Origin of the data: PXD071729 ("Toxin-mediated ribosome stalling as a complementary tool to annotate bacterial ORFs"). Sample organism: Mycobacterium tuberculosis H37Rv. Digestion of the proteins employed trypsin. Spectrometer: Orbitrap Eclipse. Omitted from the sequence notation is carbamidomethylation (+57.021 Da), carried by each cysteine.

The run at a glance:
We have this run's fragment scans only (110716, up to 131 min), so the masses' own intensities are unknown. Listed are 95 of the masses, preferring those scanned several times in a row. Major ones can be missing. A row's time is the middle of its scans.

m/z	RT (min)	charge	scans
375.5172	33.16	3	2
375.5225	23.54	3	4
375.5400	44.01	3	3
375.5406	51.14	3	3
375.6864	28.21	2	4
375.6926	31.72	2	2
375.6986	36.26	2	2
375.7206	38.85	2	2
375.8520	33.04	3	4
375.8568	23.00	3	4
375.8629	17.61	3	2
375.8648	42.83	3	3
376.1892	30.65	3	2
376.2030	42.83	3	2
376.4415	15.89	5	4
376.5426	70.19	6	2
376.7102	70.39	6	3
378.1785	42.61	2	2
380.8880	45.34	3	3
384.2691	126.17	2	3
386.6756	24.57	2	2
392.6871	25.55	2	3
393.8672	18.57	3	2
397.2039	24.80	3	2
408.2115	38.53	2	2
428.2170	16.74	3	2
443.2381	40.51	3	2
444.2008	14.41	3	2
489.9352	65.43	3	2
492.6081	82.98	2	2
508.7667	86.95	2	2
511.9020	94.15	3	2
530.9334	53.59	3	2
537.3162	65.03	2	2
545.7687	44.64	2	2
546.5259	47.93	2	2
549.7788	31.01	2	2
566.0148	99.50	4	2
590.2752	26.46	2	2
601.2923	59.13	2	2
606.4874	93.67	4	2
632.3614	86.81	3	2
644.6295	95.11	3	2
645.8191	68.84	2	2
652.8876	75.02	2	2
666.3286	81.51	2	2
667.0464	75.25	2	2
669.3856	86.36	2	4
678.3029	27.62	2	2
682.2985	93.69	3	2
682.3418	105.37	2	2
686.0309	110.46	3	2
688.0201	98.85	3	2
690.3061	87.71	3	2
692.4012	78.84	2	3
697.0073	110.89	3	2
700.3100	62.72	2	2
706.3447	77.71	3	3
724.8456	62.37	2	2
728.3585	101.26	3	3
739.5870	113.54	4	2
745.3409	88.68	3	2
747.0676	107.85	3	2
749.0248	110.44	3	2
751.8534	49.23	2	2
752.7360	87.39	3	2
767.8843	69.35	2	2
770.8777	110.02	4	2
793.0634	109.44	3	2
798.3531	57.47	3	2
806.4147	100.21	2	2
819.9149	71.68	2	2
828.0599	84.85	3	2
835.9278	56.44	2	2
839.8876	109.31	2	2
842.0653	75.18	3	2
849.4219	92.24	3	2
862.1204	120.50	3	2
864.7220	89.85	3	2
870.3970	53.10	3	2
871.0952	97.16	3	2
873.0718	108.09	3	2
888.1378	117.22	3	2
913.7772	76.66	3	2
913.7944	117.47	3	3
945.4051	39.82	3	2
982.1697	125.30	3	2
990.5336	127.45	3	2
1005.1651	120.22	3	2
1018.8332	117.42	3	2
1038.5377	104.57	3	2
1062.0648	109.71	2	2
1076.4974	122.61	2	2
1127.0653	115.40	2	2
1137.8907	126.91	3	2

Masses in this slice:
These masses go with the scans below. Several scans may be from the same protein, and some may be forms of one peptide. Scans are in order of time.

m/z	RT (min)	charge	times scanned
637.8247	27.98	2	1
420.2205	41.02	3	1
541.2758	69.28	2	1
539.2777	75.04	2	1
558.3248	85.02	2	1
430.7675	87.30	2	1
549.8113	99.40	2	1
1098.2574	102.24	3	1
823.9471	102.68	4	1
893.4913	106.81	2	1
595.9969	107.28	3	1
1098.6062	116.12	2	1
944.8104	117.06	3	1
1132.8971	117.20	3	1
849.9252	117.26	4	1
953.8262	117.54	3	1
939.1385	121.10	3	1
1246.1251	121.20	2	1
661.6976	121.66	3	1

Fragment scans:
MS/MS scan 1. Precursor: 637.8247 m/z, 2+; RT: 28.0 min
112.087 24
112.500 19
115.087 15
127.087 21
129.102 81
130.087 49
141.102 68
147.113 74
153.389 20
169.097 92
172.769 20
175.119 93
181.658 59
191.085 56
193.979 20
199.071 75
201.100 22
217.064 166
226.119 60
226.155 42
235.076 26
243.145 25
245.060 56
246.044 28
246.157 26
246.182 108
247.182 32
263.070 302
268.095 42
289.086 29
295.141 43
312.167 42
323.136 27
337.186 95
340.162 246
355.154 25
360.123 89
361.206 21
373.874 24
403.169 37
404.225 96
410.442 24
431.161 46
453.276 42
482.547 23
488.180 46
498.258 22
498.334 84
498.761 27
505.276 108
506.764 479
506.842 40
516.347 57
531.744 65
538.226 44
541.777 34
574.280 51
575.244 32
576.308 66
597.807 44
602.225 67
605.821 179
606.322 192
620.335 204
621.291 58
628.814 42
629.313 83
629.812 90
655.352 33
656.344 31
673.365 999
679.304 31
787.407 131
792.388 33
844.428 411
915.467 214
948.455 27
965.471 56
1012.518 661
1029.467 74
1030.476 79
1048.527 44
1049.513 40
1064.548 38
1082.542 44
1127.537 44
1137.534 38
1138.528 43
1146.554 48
Explained peaks: 147.113 (y1), 246.182 (y2), 361.206 (y3), 679.304 (y6), 340.162 (y6^2), 792.388 (y7), 1049.513 (y9), 1146.554 (y10), 226.155 (b2), 1029.467 (b9), 129.102 (y1-H2O), 130.087 (y1-NH3), 1082.542 (y10-CH4SO), 337.186 (b3-H2O), 965.471 (b9-CH4SO), 605.821 (prec-CH4SO^2), 628.814 (prec-H2O^2), 629.313 (prec-NH3^2), 606.322 (prec-CH4SO^2+i), 629.812 (prec-NH3^2+i), 1030.476 (b9+i)
Shortlist: {"KPEQLGM(ox)NDVK": "probable, 90%"}
Protein: Chaperone MoxR1 (moxR1, Q79FN7)
Another precursor seems to contribute: M(ox)DPAGNPATGTAR [z=2] - 175.119 (y1), 246.157 (y2), 263.070 (b2), 360.123 (b3), 404.225 (y4), 431.161 (b4), 488.180 (b5), 505.276 (y5), 576.308 (y6), 602.225 (b6), 673.365 (y7), 787.407 (y8), 844.428 (y9), 915.467 (y10), 1012.518 (y11)

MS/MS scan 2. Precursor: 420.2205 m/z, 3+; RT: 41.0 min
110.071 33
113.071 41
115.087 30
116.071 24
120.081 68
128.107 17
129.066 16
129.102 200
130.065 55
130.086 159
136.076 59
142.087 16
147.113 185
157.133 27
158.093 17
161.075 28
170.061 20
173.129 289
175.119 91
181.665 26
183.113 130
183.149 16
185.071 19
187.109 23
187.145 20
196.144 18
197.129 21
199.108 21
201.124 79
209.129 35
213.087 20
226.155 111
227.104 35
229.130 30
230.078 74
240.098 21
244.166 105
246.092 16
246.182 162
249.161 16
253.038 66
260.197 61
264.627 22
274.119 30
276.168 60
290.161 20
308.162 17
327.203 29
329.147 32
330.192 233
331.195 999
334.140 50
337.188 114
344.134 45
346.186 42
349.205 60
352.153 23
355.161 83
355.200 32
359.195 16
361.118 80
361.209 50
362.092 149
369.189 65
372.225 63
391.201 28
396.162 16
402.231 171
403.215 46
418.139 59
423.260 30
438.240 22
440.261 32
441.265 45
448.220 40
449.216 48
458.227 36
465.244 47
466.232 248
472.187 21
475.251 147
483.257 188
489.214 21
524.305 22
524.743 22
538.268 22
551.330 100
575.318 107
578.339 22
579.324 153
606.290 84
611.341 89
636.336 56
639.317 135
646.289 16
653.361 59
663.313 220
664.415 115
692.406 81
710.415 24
Relative to scan 1, the neutral mass is about 16.00 Da lighter. Recurring here: that scan's b2, y1, y2 and y3. Moved by the same mass: that scan's y6 to 663.313.
Explained peaks: 147.113 (y1), 246.182 (y2), 361.209 (y3), 475.251 (y4), 606.290 (y5), 663.313 (y6), 226.155 (b2), 355.200 (b3), 483.257 (b4), 653.361 (b6), 129.102 (y1-H2O), 130.086 (y1-NH3), 458.227 (y4-NH3), 646.289 (y6-NH3), 209.129 (b2-NH3), 337.188 (b3-H2O), 465.244 (b4-H2O), 466.232 (b4-NH3), 290.161 (b5-NH3^2), 636.336 (b6-NH3), 327.203 (a3), 329.147 (internal-NDV), 355.161 (internal-PEQ), 361.118 (internal-MND), 418.139 (internal-GMND)
Shortlist: {"KPEQLGMNDVK": "confident, 99%"}
Protein: Chaperone MoxR1 (moxR1, Q79FN7)

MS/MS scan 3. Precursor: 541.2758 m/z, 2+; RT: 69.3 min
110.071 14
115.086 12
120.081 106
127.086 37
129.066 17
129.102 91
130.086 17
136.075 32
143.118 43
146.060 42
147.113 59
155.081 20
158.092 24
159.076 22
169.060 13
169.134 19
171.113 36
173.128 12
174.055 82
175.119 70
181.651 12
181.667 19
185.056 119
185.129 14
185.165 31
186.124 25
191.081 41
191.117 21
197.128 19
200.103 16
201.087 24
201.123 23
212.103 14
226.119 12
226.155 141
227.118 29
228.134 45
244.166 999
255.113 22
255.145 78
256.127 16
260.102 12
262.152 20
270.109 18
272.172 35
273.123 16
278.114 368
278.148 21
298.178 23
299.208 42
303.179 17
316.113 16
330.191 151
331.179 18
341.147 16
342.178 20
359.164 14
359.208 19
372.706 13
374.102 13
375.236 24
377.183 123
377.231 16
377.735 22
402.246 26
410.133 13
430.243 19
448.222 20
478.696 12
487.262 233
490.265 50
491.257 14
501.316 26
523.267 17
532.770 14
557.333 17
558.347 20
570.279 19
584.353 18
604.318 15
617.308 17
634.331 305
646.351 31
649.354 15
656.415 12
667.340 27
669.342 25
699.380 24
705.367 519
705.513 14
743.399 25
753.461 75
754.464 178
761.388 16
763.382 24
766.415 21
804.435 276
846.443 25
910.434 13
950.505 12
Explained peaks: 175.119 (y1), 272.172 (y2), 430.243 (y4), 487.262 (y5), 634.331 (y6), 705.367 (y7), 804.435 (y8), 278.114 (b2), 377.183 (b3), 448.222 (b4), 158.092 (y1-NH3), 255.145 (y2-NH3), 342.178 (y3-NH3), 617.308 (y6-NH3), 260.102 (b2-H2O), 120.081 (immonium F)
Shortlist: {"SW(kyn)VAFGASPR": "probable, 90%"}
Protein: Chaperone MoxR1 (moxR1, Q79FN7)

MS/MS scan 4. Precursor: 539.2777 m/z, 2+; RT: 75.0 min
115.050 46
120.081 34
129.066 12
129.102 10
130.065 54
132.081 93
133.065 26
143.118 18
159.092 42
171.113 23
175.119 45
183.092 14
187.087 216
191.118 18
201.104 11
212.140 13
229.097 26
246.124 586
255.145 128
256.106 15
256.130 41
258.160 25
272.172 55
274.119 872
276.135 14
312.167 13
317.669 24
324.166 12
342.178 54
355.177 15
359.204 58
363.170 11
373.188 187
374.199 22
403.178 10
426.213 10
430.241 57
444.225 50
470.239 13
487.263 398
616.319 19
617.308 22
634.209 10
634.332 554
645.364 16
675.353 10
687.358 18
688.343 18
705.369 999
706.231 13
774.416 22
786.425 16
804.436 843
Relative to scan 3, the neutral mass is about 4.00 Da lighter. Recurring here: scan 3's y1, y2, y4, y5, y6, y7 and y8. Moved by the same mass: that scan's b2 to 274.119, b3 to 373.188, b4 to 444.225.
Explained peaks: 175.119 (y1), 272.172 (y2), 359.204 (y3), 430.241 (y4), 487.263 (y5), 634.332 (y6), 317.669 (y6^2), 705.369 (y7), 804.436 (y8), 274.119 (b2), 373.188 (b3), 444.225 (b4), 255.145 (y2-NH3), 342.178 (y3-NH3), 470.239 (y5-NH3), 616.319 (y6-H2O), 617.308 (y6-NH3), 687.358 (y7-H2O), 688.343 (y7-NH3), 786.425 (y8-H2O), 256.106 (b2-H2O), 355.177 (b3-H2O), 426.213 (b4-H2O), 246.124 (a2), 129.066 (internal-GA), 143.118 (internal-VA-CO), 171.113 (internal-VA), 256.130 (internal-ASP), 276.135 (internal-AFG), 363.170 (internal-FGAS), 120.081 (immonium F), 159.092 (immonium W)
Shortlist: {"SWVAFGASPR": "confident, 99%"}
Protein: Chaperone MoxR1 (moxR1, Q79FN7)

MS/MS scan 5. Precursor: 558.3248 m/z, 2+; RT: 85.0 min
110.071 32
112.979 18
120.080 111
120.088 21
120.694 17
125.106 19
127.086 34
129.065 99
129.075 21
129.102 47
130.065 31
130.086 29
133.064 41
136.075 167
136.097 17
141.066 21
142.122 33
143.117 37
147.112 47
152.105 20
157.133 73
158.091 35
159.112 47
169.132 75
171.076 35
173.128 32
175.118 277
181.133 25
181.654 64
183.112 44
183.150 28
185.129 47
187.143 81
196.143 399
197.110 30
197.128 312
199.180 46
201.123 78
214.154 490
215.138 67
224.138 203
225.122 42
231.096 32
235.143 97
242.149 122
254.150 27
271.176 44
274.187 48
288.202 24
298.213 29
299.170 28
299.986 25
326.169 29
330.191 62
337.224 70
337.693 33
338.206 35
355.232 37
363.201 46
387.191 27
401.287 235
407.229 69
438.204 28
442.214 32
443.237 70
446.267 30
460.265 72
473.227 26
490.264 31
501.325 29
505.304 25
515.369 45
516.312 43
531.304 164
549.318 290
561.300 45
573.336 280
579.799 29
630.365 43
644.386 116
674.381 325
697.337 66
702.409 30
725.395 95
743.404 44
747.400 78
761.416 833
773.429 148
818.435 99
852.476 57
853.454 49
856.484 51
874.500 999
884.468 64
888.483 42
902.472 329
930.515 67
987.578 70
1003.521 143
Explained peaks: 175.118 (y1), 288.202 (y2), 401.287 (y3), 516.312 (y4), 573.336 (y5), 674.381 (y6), 337.693 (y6^2), 761.416 (y7), 874.500 (y8), 987.578 (y9), 242.149 (b2), 355.232 (b3), 158.091 (y1-NH3), 271.176 (y2-NH3), 743.404 (y7-H2O), 856.484 (y8-H2O), 224.138 (b2-H2O), 225.122 (b2-NH3), 337.224 (b3-H2O), 338.206 (b3-NH3), 214.154 (a2), 549.318 (prec-H2O^2), 173.128 (internal-LS-CO), 183.112 (internal-LS-H2O), 201.123 (internal-LS)
Shortlist: {"QILSTGDLLR": "confident, 99%"}
Protein: Chaperone MoxR1 (moxR1, Q79FN7)
Another precursor seems to contribute: LTEELAWVR [z=2] - 215.138 (b2), 274.187 (y2), 460.265 (y3), 531.304 (y4), 644.386 (y5), 773.429 (y6), 902.472 (y7), 1003.521 (y8)

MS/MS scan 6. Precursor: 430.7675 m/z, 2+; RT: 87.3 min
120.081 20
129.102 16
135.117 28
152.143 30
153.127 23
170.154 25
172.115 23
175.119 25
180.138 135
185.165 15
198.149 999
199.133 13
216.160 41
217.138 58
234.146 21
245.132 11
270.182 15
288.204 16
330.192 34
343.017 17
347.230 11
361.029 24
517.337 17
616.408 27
Explained peaks: 234.146 (y2), 347.230 (y3), 517.337 (y5), 616.408 (y6), 245.132 (b2), 129.102 (y1-H2O), 217.138 (a2)
Shortlist: {"MLVGLLSK": "probable, 90%"}
Protein: Chaperone MoxR1 (moxR1, Q79FN7)

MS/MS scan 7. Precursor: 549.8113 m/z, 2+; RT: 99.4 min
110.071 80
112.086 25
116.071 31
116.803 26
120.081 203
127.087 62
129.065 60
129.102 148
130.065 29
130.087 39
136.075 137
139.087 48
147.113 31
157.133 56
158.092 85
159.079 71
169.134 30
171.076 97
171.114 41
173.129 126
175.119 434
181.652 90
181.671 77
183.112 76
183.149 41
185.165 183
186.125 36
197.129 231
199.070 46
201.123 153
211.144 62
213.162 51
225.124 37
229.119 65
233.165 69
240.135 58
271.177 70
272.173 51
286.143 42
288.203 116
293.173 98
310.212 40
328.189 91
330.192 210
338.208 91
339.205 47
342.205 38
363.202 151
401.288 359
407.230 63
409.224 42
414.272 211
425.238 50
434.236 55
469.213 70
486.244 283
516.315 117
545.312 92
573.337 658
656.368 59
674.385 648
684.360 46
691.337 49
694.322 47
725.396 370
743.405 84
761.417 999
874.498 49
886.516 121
Relative to scan 5, the neutral mass is about 17.03 Da lighter. Recurring here: scan 5's y1, y2, y3, y4, y5, y6, y7 and y8. Shifted by that mass: scan 5's b2 to 225.124, b3 to 338.208.
Explained peaks: 175.119 (y1), 288.203 (y2), 401.288 (y3), 516.315 (y4), 573.337 (y5), 674.385 (y6), 761.417 (y7), 874.498 (y8), 225.124 (b2), 338.208 (b3), 425.238 (b4), 158.092 (y1-NH3), 271.177 (y2-NH3), 656.368 (y6-H2O), 743.405 (y7-H2O), 407.230 (b4-H2O), 197.129 (a2), 310.212 (a3), 173.129 (internal-LS-CO), 183.112 (internal-LS-H2O), 201.123 (internal-LS), 229.119 (internal-DL), 286.143 (internal-GDL), 342.205 (internal-DLL), 112.086 (immonium R-NH3)
Shortlist: {"(pyro)-QILSTGDLLR": "confident, 99%"}
Protein: Chaperone MoxR1 (moxR1, Q79FN7)

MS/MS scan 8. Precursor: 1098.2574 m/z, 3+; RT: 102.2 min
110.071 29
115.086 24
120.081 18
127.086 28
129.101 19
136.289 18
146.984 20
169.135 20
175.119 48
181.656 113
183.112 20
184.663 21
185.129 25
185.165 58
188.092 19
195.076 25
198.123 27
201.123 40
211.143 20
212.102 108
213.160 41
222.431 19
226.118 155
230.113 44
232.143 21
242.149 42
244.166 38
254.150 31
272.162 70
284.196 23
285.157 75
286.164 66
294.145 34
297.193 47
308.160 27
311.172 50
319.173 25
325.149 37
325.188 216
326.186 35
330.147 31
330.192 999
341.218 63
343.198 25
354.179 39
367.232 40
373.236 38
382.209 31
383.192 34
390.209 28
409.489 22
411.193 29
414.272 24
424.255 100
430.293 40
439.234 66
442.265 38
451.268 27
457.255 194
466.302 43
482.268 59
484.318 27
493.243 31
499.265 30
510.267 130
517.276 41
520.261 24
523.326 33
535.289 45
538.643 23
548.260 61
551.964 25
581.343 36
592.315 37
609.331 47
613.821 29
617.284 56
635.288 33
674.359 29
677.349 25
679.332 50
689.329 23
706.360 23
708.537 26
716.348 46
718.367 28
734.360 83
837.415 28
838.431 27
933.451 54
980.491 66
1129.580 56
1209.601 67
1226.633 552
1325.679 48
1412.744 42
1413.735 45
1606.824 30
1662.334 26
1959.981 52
Explained peaks: 175.119 (y1), 232.143 (y2), 319.173 (y3), 390.209 (y4), 674.359 (y8), 933.451 (y10), 1129.580 (y12), 1226.633 (y13), 613.821 (y13^2), 1325.679 (y14), 1412.744 (y15), 1606.824 (y17), 1959.981 (y20), 980.491 (y20^2), 213.160 (b2), 341.218 (b3), 442.265 (b4), 1209.601 (y13-NH3), 424.255 (b4-H2O), 523.326 (b5-H2O), 185.165 (a2), 414.272 (a4), 212.102 (internal-AAS-H2O), 230.113 (internal-AAS), 254.150 (internal-TVA-H2O), 272.162 (internal-TVA), 284.196 (internal-VAL), 285.157 (internal-VNA), 325.188 (internal-PQV), 343.198 (internal-LQT), 354.179 (internal-PQQ), 382.209 (internal-NAVP), 439.234 (internal-PQVN), 510.267 (internal-PQVNA), 548.260 (internal-PQQGH), 635.288 (internal-PQQGHS), 110.071 (immonium H)
Shortlist: {"VLQTVALPQVNAVPQQGHSVPPVMQAAAAASGR": "probable, 90%"}
Protein: Chaperone MoxR1 (moxR1, Q79FN7)

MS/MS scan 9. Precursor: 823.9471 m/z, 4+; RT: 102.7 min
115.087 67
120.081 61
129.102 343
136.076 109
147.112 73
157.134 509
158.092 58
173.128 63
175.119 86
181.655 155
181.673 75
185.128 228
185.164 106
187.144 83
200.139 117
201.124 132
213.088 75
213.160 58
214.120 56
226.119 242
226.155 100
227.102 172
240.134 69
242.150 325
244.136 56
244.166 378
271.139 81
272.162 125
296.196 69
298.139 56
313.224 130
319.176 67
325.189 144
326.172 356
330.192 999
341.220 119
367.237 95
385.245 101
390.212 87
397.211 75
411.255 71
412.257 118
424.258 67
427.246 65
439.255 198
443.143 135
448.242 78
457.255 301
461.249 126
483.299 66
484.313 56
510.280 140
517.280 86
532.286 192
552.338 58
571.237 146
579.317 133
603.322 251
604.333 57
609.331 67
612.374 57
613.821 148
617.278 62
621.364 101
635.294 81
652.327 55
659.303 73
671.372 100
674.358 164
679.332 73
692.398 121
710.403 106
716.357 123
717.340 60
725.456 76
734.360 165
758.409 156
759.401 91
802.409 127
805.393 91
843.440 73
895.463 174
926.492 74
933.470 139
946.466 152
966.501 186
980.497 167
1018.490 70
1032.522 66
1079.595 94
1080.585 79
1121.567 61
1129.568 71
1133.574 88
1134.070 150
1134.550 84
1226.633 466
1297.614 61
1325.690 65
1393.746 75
The same neutral mass as scan 8, in a different charge state and at about the same time. The peaks in common include scan 8's y4, y8, y10, y12, y13, y13^2, y14 and y20^2.
Explained peaks: 175.119 (y1), 319.176 (y3), 390.212 (y4), 461.249 (y5), 532.286 (y6), 603.322 (y7), 674.358 (y8), 802.409 (y9), 933.470 (y10), 1032.522 (y11), 1129.568 (y12), 1226.633 (y13), 613.821 (y13^2), 1325.690 (y14), 980.497 (y20^2), 213.160 (b2), 341.220 (b3), 612.374 (b6), 725.456 (b7), 158.092 (y1-NH3), 424.258 (b4-H2O), 185.164 (a2), 313.224 (a3), 214.120 (internal-AAA), 271.139 (internal-QAA), 272.162 (internal-TVA), 325.189 (internal-PQV), 385.245 (internal-TVAL), 635.294 (internal-PQQGHS)
Shortlist: {"VLQTVALPQVNAVPQQGHSVPPVMQAAAAASGR": "confident, 99%"}
Protein: Chaperone MoxR1 (moxR1, Q79FN7)

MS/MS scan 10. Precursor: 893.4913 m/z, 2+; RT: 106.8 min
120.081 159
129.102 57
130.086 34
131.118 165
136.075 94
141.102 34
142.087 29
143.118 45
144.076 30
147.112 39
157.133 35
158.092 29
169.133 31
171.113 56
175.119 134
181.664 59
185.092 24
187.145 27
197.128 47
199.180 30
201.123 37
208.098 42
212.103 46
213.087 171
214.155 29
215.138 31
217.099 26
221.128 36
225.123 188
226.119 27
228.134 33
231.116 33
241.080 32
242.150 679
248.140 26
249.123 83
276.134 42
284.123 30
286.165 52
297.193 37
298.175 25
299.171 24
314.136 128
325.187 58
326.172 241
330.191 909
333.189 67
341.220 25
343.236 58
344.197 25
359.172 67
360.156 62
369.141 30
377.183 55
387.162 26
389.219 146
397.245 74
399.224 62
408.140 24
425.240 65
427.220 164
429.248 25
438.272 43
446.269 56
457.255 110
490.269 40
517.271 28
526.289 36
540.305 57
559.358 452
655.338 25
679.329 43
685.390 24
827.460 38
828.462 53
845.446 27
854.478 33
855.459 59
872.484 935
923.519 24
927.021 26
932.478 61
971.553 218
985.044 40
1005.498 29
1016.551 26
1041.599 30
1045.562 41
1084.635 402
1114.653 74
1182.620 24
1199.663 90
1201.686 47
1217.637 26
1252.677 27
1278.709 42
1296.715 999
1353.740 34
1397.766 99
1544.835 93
Explained peaks: 175.119 (y1), 333.189 (y3), 446.269 (y4), 559.358 (y5), 872.484 (y8), 971.553 (y9), 1084.635 (y10), 1199.663 (y11), 1296.715 (y12), 1397.766 (y13), 1544.835 (y14), 242.150 (b2), 389.219 (b3), 490.269 (b4), 158.092 (y1-NH3), 429.248 (y4-NH3), 854.478 (y8-H2O), 855.459 (y8-NH3), 1278.709 (y12-H2O), 225.123 (b2-NH3), 214.155 (a2), 143.118 (internal-IG-CO), 169.133 (internal-VP-CO), 171.113 (internal-IG), 185.092 (internal-PD-CO), 197.128 (internal-VP), 213.087 (internal-PD), 221.128 (internal-FT-CO), 248.140 (internal-QF-CO), 249.123 (internal-FT), 276.134 (internal-QF), 298.175 (internal-VPT), 314.136 (internal-TPD), 326.172 (internal-PDL), 359.172 (internal-QFT-H2O), 377.183 (internal-QFT), 399.224 (internal-DIIG), 425.240 (internal-PDLV), 427.220 (internal-TPDL), 540.305 (internal-PTDII), 120.081 (immonium F)
Shortlist: {"IQFTPDLVPTDIIGTR": "confident, 99%"}
Protein: Chaperone MoxR1 (moxR1, Q79FN7)

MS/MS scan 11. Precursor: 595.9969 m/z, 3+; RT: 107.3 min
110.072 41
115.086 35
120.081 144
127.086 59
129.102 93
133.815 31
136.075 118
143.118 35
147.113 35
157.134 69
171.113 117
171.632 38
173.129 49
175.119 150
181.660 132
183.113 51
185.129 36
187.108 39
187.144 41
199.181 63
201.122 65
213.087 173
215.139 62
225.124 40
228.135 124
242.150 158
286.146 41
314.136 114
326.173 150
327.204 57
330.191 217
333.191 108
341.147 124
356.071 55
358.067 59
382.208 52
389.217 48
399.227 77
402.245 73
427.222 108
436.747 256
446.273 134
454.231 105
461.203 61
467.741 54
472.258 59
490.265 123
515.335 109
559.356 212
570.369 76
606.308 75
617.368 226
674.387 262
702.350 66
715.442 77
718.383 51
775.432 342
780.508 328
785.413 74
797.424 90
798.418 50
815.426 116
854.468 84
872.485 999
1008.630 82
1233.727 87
The same neutral mass as scan 10, in a different charge state and at about the same time. Recurring here: that scan's b2, b3, b4, y1, y3, y4, y5 and y8.
Explained peaks: 175.119 (y1), 333.191 (y3), 446.273 (y4), 559.356 (y5), 674.387 (y6), 775.432 (y7), 872.485 (y8), 436.747 (y8^2), 242.150 (b2), 389.217 (b3), 490.265 (b4), 702.350 (b6), 815.426 (b7), 854.468 (y8-H2O), 225.124 (b2-NH3), 472.258 (b4-H2O), 797.424 (b7-H2O), 143.118 (internal-IG-CO), 171.113 (internal-IG), 213.087 (internal-PD), 314.136 (internal-TPD), 326.173 (internal-PDL), 399.227 (internal-DIIG), 427.222 (internal-TPDL), 461.203 (internal-FTPD), 120.081 (immonium F)
Shortlist: {"IQFTPDLVPTDIIGTR": "confident, 99%"}
Protein: Chaperone MoxR1 (moxR1, Q79FN7)

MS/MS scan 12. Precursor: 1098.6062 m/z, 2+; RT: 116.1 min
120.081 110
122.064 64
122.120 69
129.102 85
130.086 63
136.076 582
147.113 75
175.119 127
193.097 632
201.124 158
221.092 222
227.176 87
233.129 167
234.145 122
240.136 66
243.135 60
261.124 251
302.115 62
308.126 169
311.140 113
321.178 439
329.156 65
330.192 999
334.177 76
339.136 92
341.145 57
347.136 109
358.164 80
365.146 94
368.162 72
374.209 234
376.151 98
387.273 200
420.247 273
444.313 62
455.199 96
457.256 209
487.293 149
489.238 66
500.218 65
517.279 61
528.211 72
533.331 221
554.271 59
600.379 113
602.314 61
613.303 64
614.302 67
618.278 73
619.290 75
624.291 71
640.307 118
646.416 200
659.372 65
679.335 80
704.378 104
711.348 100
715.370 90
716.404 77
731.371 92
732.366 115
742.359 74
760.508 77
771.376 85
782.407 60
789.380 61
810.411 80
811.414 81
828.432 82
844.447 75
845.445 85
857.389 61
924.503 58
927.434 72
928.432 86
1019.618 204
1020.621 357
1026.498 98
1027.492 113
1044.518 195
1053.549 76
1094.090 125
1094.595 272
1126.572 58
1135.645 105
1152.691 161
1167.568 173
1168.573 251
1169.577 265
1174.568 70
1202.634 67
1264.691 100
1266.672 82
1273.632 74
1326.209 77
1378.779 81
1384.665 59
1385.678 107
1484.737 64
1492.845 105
Explained peaks: 175.119 (y1), 387.273 (y3), 1152.691 (y10), 1492.845 (y13), 329.156 (b3), 704.378 (b6), 1044.518 (b9), 1378.779 (y12-NH3), 1026.498 (b9-H2O), 1027.492 (b9-NH3), 1126.572 (b10-NH3), 136.076 (immonium Y)
Shortlist: {"GRDYVIPQDVIEVIPDVLR": "probable, 90%"}
Protein: Chaperone MoxR1 (moxR1, Q79FN7)

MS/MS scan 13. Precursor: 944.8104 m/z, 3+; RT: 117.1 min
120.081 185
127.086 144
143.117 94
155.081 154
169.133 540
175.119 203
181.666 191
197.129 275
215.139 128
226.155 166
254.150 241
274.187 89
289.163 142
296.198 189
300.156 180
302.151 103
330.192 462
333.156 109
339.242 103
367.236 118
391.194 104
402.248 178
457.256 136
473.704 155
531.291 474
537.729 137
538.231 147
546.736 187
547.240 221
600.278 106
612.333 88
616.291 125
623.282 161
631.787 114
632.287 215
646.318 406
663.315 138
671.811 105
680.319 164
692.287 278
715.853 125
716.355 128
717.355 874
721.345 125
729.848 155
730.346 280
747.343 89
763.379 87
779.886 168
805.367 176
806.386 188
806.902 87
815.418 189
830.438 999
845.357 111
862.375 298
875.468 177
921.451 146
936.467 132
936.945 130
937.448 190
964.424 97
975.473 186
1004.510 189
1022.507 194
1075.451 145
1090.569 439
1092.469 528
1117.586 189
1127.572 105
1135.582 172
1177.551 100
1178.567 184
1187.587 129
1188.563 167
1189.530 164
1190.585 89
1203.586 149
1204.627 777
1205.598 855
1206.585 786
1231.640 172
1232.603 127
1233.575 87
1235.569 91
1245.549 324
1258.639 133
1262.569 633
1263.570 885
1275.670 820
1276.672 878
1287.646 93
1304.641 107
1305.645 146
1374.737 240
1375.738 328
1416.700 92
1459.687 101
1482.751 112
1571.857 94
Explained peaks: 175.119 (y1), 289.163 (y2), 402.248 (y3), 531.291 (y4), 646.318 (y5), 717.355 (y6), 830.438 (y7), 1204.627 (y10), 1275.670 (y11), 1374.737 (y12), 600.278 (b5), 747.343 (b6), 862.375 (b7), 1092.469 (b9), 546.736 (b9^2), 1262.569 (b11), 631.787 (b11^2), 680.319 (b12^2), 729.848 (b13^2), 1258.639 (y11-NH3), 845.357 (b7-NH3), 473.704 (b8-NH3^2), 1075.451 (b9-NH3), 537.729 (b9-H2O^2), 1245.549 (b11-NH3), 623.282 (b11-NH3^2), 671.811 (b12-NH3^2), 721.345 (b13-NH3^2), 806.386 (b15-NH3^2), 936.945 (b17-NH3^2), 127.086 (internal-GP-CO), 155.081 (internal-GP), 169.133 (internal-PV-CO), 197.129 (internal-PV), 254.150 (internal-GPV), 296.198 (internal-PVV), 333.156 (internal-ANF), 367.236 (internal-LGPV), 120.081 (immonium F), 538.231 (b9-H2O^2+i), 547.240 (b9^2+i), 937.448 (b17-NH3^2+i), 1263.570 (b11+i), 1276.672 (y11+i), 1375.738 (y12+i)
Shortlist: {"QGREEFDTELGPVVANFLLADEINR": "confident, 99%"}
Protein: Chaperone MoxR1 (moxR1, Q79FN7)
Another precursor seems to contribute: DLAVAAAAAITFLNSGGGNR [z=2] - 300.156 (b3), 612.333 (b7), 921.451 (y9), 1022.507 (y10), 1135.582 (y11)

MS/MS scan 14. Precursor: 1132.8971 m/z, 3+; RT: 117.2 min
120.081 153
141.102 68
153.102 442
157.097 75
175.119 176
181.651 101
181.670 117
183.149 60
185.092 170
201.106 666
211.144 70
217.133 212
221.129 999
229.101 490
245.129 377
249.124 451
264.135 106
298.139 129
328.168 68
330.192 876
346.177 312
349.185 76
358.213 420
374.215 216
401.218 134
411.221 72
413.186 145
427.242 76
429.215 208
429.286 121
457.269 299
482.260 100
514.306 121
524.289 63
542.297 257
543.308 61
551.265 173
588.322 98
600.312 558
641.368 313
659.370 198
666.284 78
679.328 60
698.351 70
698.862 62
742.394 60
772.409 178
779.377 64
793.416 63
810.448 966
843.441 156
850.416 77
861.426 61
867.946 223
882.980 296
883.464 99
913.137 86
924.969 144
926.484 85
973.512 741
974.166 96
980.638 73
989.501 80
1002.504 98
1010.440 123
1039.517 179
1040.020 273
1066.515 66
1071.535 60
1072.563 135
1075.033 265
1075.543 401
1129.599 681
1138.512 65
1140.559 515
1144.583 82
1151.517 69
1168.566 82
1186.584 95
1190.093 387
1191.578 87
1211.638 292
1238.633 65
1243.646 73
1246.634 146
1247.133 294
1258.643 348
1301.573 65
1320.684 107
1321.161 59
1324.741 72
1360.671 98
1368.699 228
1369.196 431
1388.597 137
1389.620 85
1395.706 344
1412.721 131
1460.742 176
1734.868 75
Explained peaks: 175.119 (y1), 374.215 (y3), 600.312 (y5), 810.448 (y7), 973.512 (y8), 1129.599 (y10), 1258.643 (y11), 1395.706 (y12), 698.351 (y12^2), 1734.868 (y15), 867.946 (y15^2), 924.969 (y16^2), 1039.517 (y18^2), 1075.033 (y19^2), 1140.559 (y20^2), 1190.093 (y21^2), 1246.634 (y22^2), 1368.699 (y24^2), 1460.742 (y26^2), 249.124 (b2), 346.177 (b3), 793.416 (y7-NH3), 1066.515 (y19-NH3^2), 328.168 (b3-H2O), 221.129 (a2), 157.097 (internal-GV), 183.149 (internal-PI-CO), 185.092 (internal-PS), 201.106 (internal-PM-CO), 211.144 (internal-PI), 217.133 (internal-FP-CO), 229.101 (internal-PM), 245.129 (internal-FP), 298.139 (internal-PEA), 358.213 (internal-PFL), 411.221 (internal-LPEA), 413.186 (internal-PMPS), 429.215 (internal-PSPF), 542.297 (internal-PSPFL), 588.322 (internal-PFLVM), 641.368 (internal-PSPFLV), 120.081 (immonium F), 1040.020 (y18^2+i), 1075.543 (y19^2+i), 1247.133 (y22^2+i), 1369.196 (y24^2+i)
Shortlist: {"TFPMPSPFLVMATQNPIEHEGVYPLPEAQR": "confident, 99%"}
Protein: Chaperone MoxR1 (moxR1, Q79FN7)

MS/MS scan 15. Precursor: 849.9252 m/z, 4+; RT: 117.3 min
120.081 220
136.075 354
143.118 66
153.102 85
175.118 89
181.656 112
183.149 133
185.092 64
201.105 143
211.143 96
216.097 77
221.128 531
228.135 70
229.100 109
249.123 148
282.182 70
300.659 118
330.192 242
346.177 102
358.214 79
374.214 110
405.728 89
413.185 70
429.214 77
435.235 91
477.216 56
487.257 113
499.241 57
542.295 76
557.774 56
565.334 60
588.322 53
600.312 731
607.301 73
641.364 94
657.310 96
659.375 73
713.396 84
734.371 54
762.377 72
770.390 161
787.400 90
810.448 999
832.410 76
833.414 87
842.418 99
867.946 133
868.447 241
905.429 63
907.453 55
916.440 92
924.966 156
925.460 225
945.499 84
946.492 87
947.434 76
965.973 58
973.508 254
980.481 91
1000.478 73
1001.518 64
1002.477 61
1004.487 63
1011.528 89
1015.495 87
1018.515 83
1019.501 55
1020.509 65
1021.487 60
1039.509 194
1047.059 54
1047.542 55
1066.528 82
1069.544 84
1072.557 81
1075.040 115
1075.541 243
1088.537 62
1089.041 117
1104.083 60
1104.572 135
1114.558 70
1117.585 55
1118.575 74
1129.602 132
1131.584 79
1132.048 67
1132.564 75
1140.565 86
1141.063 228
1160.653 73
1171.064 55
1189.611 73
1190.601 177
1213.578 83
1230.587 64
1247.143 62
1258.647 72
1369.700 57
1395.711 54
The same neutral mass as scan 14, in a different charge state and at about the same time. Recurring here: scan 14's y10, y11, y12, y15^2, y16^2, y18^2, y19^2 and y20^2.
Explained peaks: 175.118 (y1), 374.214 (y3), 600.312 (y5), 300.659 (y5^2), 713.396 (y6), 810.448 (y7), 405.728 (y7^2), 973.508 (y8), 487.257 (y8^2), 1129.602 (y10), 1258.647 (y11), 1395.711 (y12), 867.946 (y15^2), 924.966 (y16^2), 1039.509 (y18^2), 1075.040 (y19^2), 1140.565 (y20^2), 249.123 (b2), 346.177 (b3), 477.216 (b4), 905.429 (b8), 1018.515 (b9), 1117.585 (b10), 916.440 (y16-NH3^2), 980.481 (y17-NH3^2), 1066.528 (y19-NH3^2), 1132.048 (y20-NH3^2), 221.128 (a2), 183.149 (internal-PI-CO), 185.092 (internal-PS), 201.105 (internal-PM-CO), 211.143 (internal-PI), 229.100 (internal-PM), 358.214 (internal-PFL), 413.185 (internal-PMPS), 429.214 (internal-PSPF), 542.295 (internal-PSPFL), 588.322 (internal-PFLVM), 641.364 (internal-PSPFLV), 657.310 (internal-PMPSPF), 120.081 (immonium F), 136.075 (immonium Y), 868.447 (y15^2+i), 925.460 (y16^2+i), 1075.541 (y19^2+i), 1141.063 (y20^2+i)
Shortlist: {"TFPMPSPFLVMATQNPIEHEGVYPLPEAQR": "confident, 99%"}
Protein: Chaperone MoxR1 (moxR1, Q79FN7)

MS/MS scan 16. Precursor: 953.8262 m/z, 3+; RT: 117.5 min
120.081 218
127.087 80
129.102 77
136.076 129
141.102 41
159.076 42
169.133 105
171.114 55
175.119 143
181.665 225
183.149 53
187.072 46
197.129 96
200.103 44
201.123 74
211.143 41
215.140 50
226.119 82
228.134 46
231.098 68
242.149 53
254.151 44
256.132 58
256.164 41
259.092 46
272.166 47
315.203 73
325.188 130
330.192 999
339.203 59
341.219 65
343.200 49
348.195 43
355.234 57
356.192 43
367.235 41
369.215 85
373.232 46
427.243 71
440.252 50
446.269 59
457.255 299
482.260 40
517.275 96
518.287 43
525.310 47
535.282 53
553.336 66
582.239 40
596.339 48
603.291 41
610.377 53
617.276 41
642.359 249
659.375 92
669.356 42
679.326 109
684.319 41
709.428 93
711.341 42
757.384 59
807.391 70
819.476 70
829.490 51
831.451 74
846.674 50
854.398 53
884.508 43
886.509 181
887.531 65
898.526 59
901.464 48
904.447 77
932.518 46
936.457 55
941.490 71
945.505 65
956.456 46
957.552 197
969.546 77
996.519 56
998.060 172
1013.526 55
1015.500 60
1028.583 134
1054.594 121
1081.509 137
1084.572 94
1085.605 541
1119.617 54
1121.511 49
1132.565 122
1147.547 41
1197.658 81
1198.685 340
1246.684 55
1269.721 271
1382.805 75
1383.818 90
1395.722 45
Explained peaks: 315.203 (y3), 1013.526 (y9), 1084.572 (y10), 1197.658 (y11), 969.546 (y18^2), 998.060 (y19^2), 1054.594 (y20^2), 259.092 (b2), 129.102 (y1-H2O), 201.123 (y2-NH3), 369.215 (y4-NH3), 525.310 (y5-NH3), 996.519 (y9-NH3), 231.098 (a2), 120.081 (immonium F)
Shortlist: {"EEFDTELGPVVANFLLADEINRAPAK as its M+1 isotope": "probable, 90%"}
Protein: Chaperone MoxR1 (moxR1, Q79FN7)

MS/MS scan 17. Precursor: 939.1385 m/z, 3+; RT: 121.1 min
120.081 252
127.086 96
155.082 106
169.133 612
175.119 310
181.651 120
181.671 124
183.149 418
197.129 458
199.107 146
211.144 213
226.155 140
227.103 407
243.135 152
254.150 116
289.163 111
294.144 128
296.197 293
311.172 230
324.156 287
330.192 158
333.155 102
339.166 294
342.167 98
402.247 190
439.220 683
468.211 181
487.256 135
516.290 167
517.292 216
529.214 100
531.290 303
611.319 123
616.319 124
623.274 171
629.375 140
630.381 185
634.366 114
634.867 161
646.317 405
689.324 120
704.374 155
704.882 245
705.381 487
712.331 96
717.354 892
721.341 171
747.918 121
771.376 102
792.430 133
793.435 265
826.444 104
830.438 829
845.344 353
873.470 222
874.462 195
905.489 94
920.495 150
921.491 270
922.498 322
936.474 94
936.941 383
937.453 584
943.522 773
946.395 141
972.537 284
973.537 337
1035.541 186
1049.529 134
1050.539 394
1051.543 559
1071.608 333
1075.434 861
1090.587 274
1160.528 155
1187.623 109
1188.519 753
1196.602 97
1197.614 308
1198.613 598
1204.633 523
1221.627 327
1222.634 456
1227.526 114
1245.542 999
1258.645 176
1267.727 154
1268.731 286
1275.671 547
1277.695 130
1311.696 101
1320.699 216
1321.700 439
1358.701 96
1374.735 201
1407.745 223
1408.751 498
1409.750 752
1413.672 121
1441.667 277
Compared with scan 13, the neutral mass is about 17.02 Da lighter. Recurring here: scan 13's y3, y4, y5, y6, y7, y10, y11 and y12. Moved by the same mass, divided by the ion's charge: scan 13's b7 to 845.344, b9 to 1075.434, b11 to 1245.542, b11^2 to 623.274, b13^2 to 721.341.
Explained peaks: 175.119 (y1), 289.163 (y2), 402.247 (y3), 531.290 (y4), 646.317 (y5), 717.354 (y6), 830.438 (y7), 943.522 (y8), 1090.587 (y9), 1204.633 (y10), 1275.671 (y11), 1374.735 (y12), 845.344 (b7), 946.395 (b8), 1075.434 (b9), 1188.519 (b10), 1245.542 (b11), 623.274 (b11^2), 1441.667 (b13), 721.341 (b13^2), 936.941 (b17^2), 1258.645 (y11-NH3), 529.214 (b9-H2O^2), 1227.526 (b11-H2O), 712.331 (b13-H2O^2), 1160.528 (a10), 1413.672 (a13), 254.150 (internal-GPV), 296.197 (internal-PVV), 333.155 (internal-ANF), 120.081 (immonium F)
Shortlist: {"(pyro)-QGREEFDTELGPVVANFLLADEINR": "confident, 99%"}
Protein: Chaperone MoxR1 (moxR1, Q79FN7)
Another precursor seems to contribute: VSVWELLHAADVPEPVVVDEAVQLAK [z=3] - 873.470 (y8), 972.537 (y9), 1071.608 (y10), 1221.627 (b11), 1267.727 (y12), 1320.699 (b12)

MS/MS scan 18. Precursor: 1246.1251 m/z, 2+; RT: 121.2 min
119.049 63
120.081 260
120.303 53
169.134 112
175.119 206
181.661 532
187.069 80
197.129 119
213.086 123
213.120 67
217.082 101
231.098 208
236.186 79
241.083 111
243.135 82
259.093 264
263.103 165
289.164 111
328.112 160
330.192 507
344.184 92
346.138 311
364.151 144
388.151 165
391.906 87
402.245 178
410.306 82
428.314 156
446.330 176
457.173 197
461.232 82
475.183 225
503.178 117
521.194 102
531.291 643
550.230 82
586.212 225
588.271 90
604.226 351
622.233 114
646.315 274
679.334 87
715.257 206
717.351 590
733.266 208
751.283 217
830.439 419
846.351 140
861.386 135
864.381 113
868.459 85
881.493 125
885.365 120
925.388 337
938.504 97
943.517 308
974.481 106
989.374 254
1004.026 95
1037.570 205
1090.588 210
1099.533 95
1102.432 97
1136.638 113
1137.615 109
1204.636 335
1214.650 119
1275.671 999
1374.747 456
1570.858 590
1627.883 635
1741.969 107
Against scan 13, this peptide measures about 341.17 Da lighter. Recurring here: scan 13's y3, y4, y5, y6, y7, y10, y11 and y12. Shifted by that mass: scan 13's b7 to 521.194 (b4 here), b9 to 751.283 (b6 here).
Explained peaks: 175.119 (y1), 289.164 (y2), 402.245 (y3), 531.291 (y4), 646.315 (y5), 717.351 (y6), 830.439 (y7), 943.517 (y8), 1090.588 (y9), 1204.636 (y10), 1275.671 (y11), 1374.747 (y12), 1570.858 (y14), 1627.883 (y15), 259.093 (b2), 521.194 (b4), 622.233 (b5), 751.283 (b6), 241.083 (b2-H2O), 388.151 (b3-H2O), 503.178 (b4-H2O), 604.226 (b5-H2O), 733.266 (b6-H2O), 846.351 (b7-H2O), 231.098 (a2), 169.134 (internal-PV-CO), 197.129 (internal-PV), 217.082 (internal-DT), 243.135 (internal-EL), 263.103 (internal-FD), 344.184 (internal-TEL), 346.138 (internal-FDT-H2O), 364.151 (internal-FDT), 120.081 (immonium F)
Shortlist: {"EEFDTELGPVVANFLLADEINR": "confident, 99%"}
Protein: Chaperone MoxR1 (moxR1, Q79FN7)

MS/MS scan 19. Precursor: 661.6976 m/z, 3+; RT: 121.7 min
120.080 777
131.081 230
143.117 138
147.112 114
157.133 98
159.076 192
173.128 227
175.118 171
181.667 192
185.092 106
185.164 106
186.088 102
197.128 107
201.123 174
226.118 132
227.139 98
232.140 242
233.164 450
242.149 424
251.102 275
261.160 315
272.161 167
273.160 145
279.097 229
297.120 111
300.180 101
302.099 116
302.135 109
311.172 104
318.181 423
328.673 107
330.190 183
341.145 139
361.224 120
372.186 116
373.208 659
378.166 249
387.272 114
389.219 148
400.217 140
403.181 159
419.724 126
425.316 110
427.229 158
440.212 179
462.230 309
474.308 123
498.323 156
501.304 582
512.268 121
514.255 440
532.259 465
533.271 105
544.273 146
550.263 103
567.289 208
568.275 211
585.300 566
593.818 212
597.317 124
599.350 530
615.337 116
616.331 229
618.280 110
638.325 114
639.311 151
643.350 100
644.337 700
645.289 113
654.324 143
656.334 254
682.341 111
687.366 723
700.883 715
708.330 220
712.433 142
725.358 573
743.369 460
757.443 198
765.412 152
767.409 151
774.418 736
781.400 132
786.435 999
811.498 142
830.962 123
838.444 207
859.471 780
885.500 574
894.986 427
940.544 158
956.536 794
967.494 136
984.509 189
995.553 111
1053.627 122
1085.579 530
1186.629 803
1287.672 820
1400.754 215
Explained peaks: 175.118 (y1), 387.272 (y3), 599.350 (y5), 300.180 (y5^2), 712.433 (y6), 811.498 (y7), 940.544 (y8), 1053.627 (y9), 279.097 (b2), 378.166 (b3), 251.102 (a2)
Shortlist: {"DYVIPQDVIEVIPDVLR": "probable, 90%"}
Protein: Chaperone MoxR1 (moxR1, Q79FN7)
Another precursor seems to contribute: SALQNAASIAGLFLTTEAVVADKPEK [z=4] - 147.112 (y1), 159.076 (b2), 272.161 (b3), 373.208 (y3), 400.217 (b4), 501.304 (y4), 585.300 (b6), 616.331 (y5), 656.334 (b7), 687.366 (y6), 743.369 (b8), 786.435 (y7), 885.500 (y8), 956.536 (y9), 984.509 (b11), 1085.579 (y10), 1186.629 (y11), 1287.672 (y12), 1400.754 (y13)

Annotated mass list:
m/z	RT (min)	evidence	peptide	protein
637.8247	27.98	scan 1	KPEQLGM(ox)NDVK	moxR1
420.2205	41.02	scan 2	KPEQLGMNDVK	moxR1
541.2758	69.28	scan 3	SW(kyn)VAFGASPR	moxR1
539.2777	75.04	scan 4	SWVAFGASPR	moxR1
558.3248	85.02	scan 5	QILSTGDLLR	moxR1
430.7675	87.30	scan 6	MLVGLLSK	moxR1
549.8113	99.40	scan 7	(pyro)-QILSTGDLLR	moxR1
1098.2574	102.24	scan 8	VLQTVALPQVNAVPQQGHSVPPVMQAAAAASGR	moxR1
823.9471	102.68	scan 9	VLQTVALPQVNAVPQQGHSVPPVMQAAAAASGR	moxR1
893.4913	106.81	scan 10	IQFTPDLVPTDIIGTR	moxR1
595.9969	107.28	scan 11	IQFTPDLVPTDIIGTR	moxR1
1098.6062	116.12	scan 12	GRDYVIPQDVIEVIPDVLR	moxR1
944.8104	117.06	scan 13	QGREEFDTELGPVVANFLLADEINR	moxR1
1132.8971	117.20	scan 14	TFPMPSPFLVMATQNPIEHEGVYPLPEAQR	moxR1
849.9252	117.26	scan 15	TFPMPSPFLVMATQNPIEHEGVYPLPEAQR	moxR1
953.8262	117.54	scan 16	EEFDTELGPVVANFLLADEINRAPAK as its M+1 isotope	moxR1
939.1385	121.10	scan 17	(pyro)-QGREEFDTELGPVVANFLLADEINR	moxR1
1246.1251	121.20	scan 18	EEFDTELGPVVANFLLADEINR	moxR1
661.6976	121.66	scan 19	DYVIPQDVIEVIPDVLR	moxR1

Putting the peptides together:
- Scans 1, 2, 3, 4, 5, 6, 7, 8, 9, 10, 11, 12, 13, 14, 15, 16, 17, 18 and 19: 12 peptides of Chaperone MoxR1 (moxR1, Q79FN7). These scans cover residues 64-71, 102-117, 121-149, 169-198, 231-240, 267-287, 304-322 and 345-377 of its 377 residues.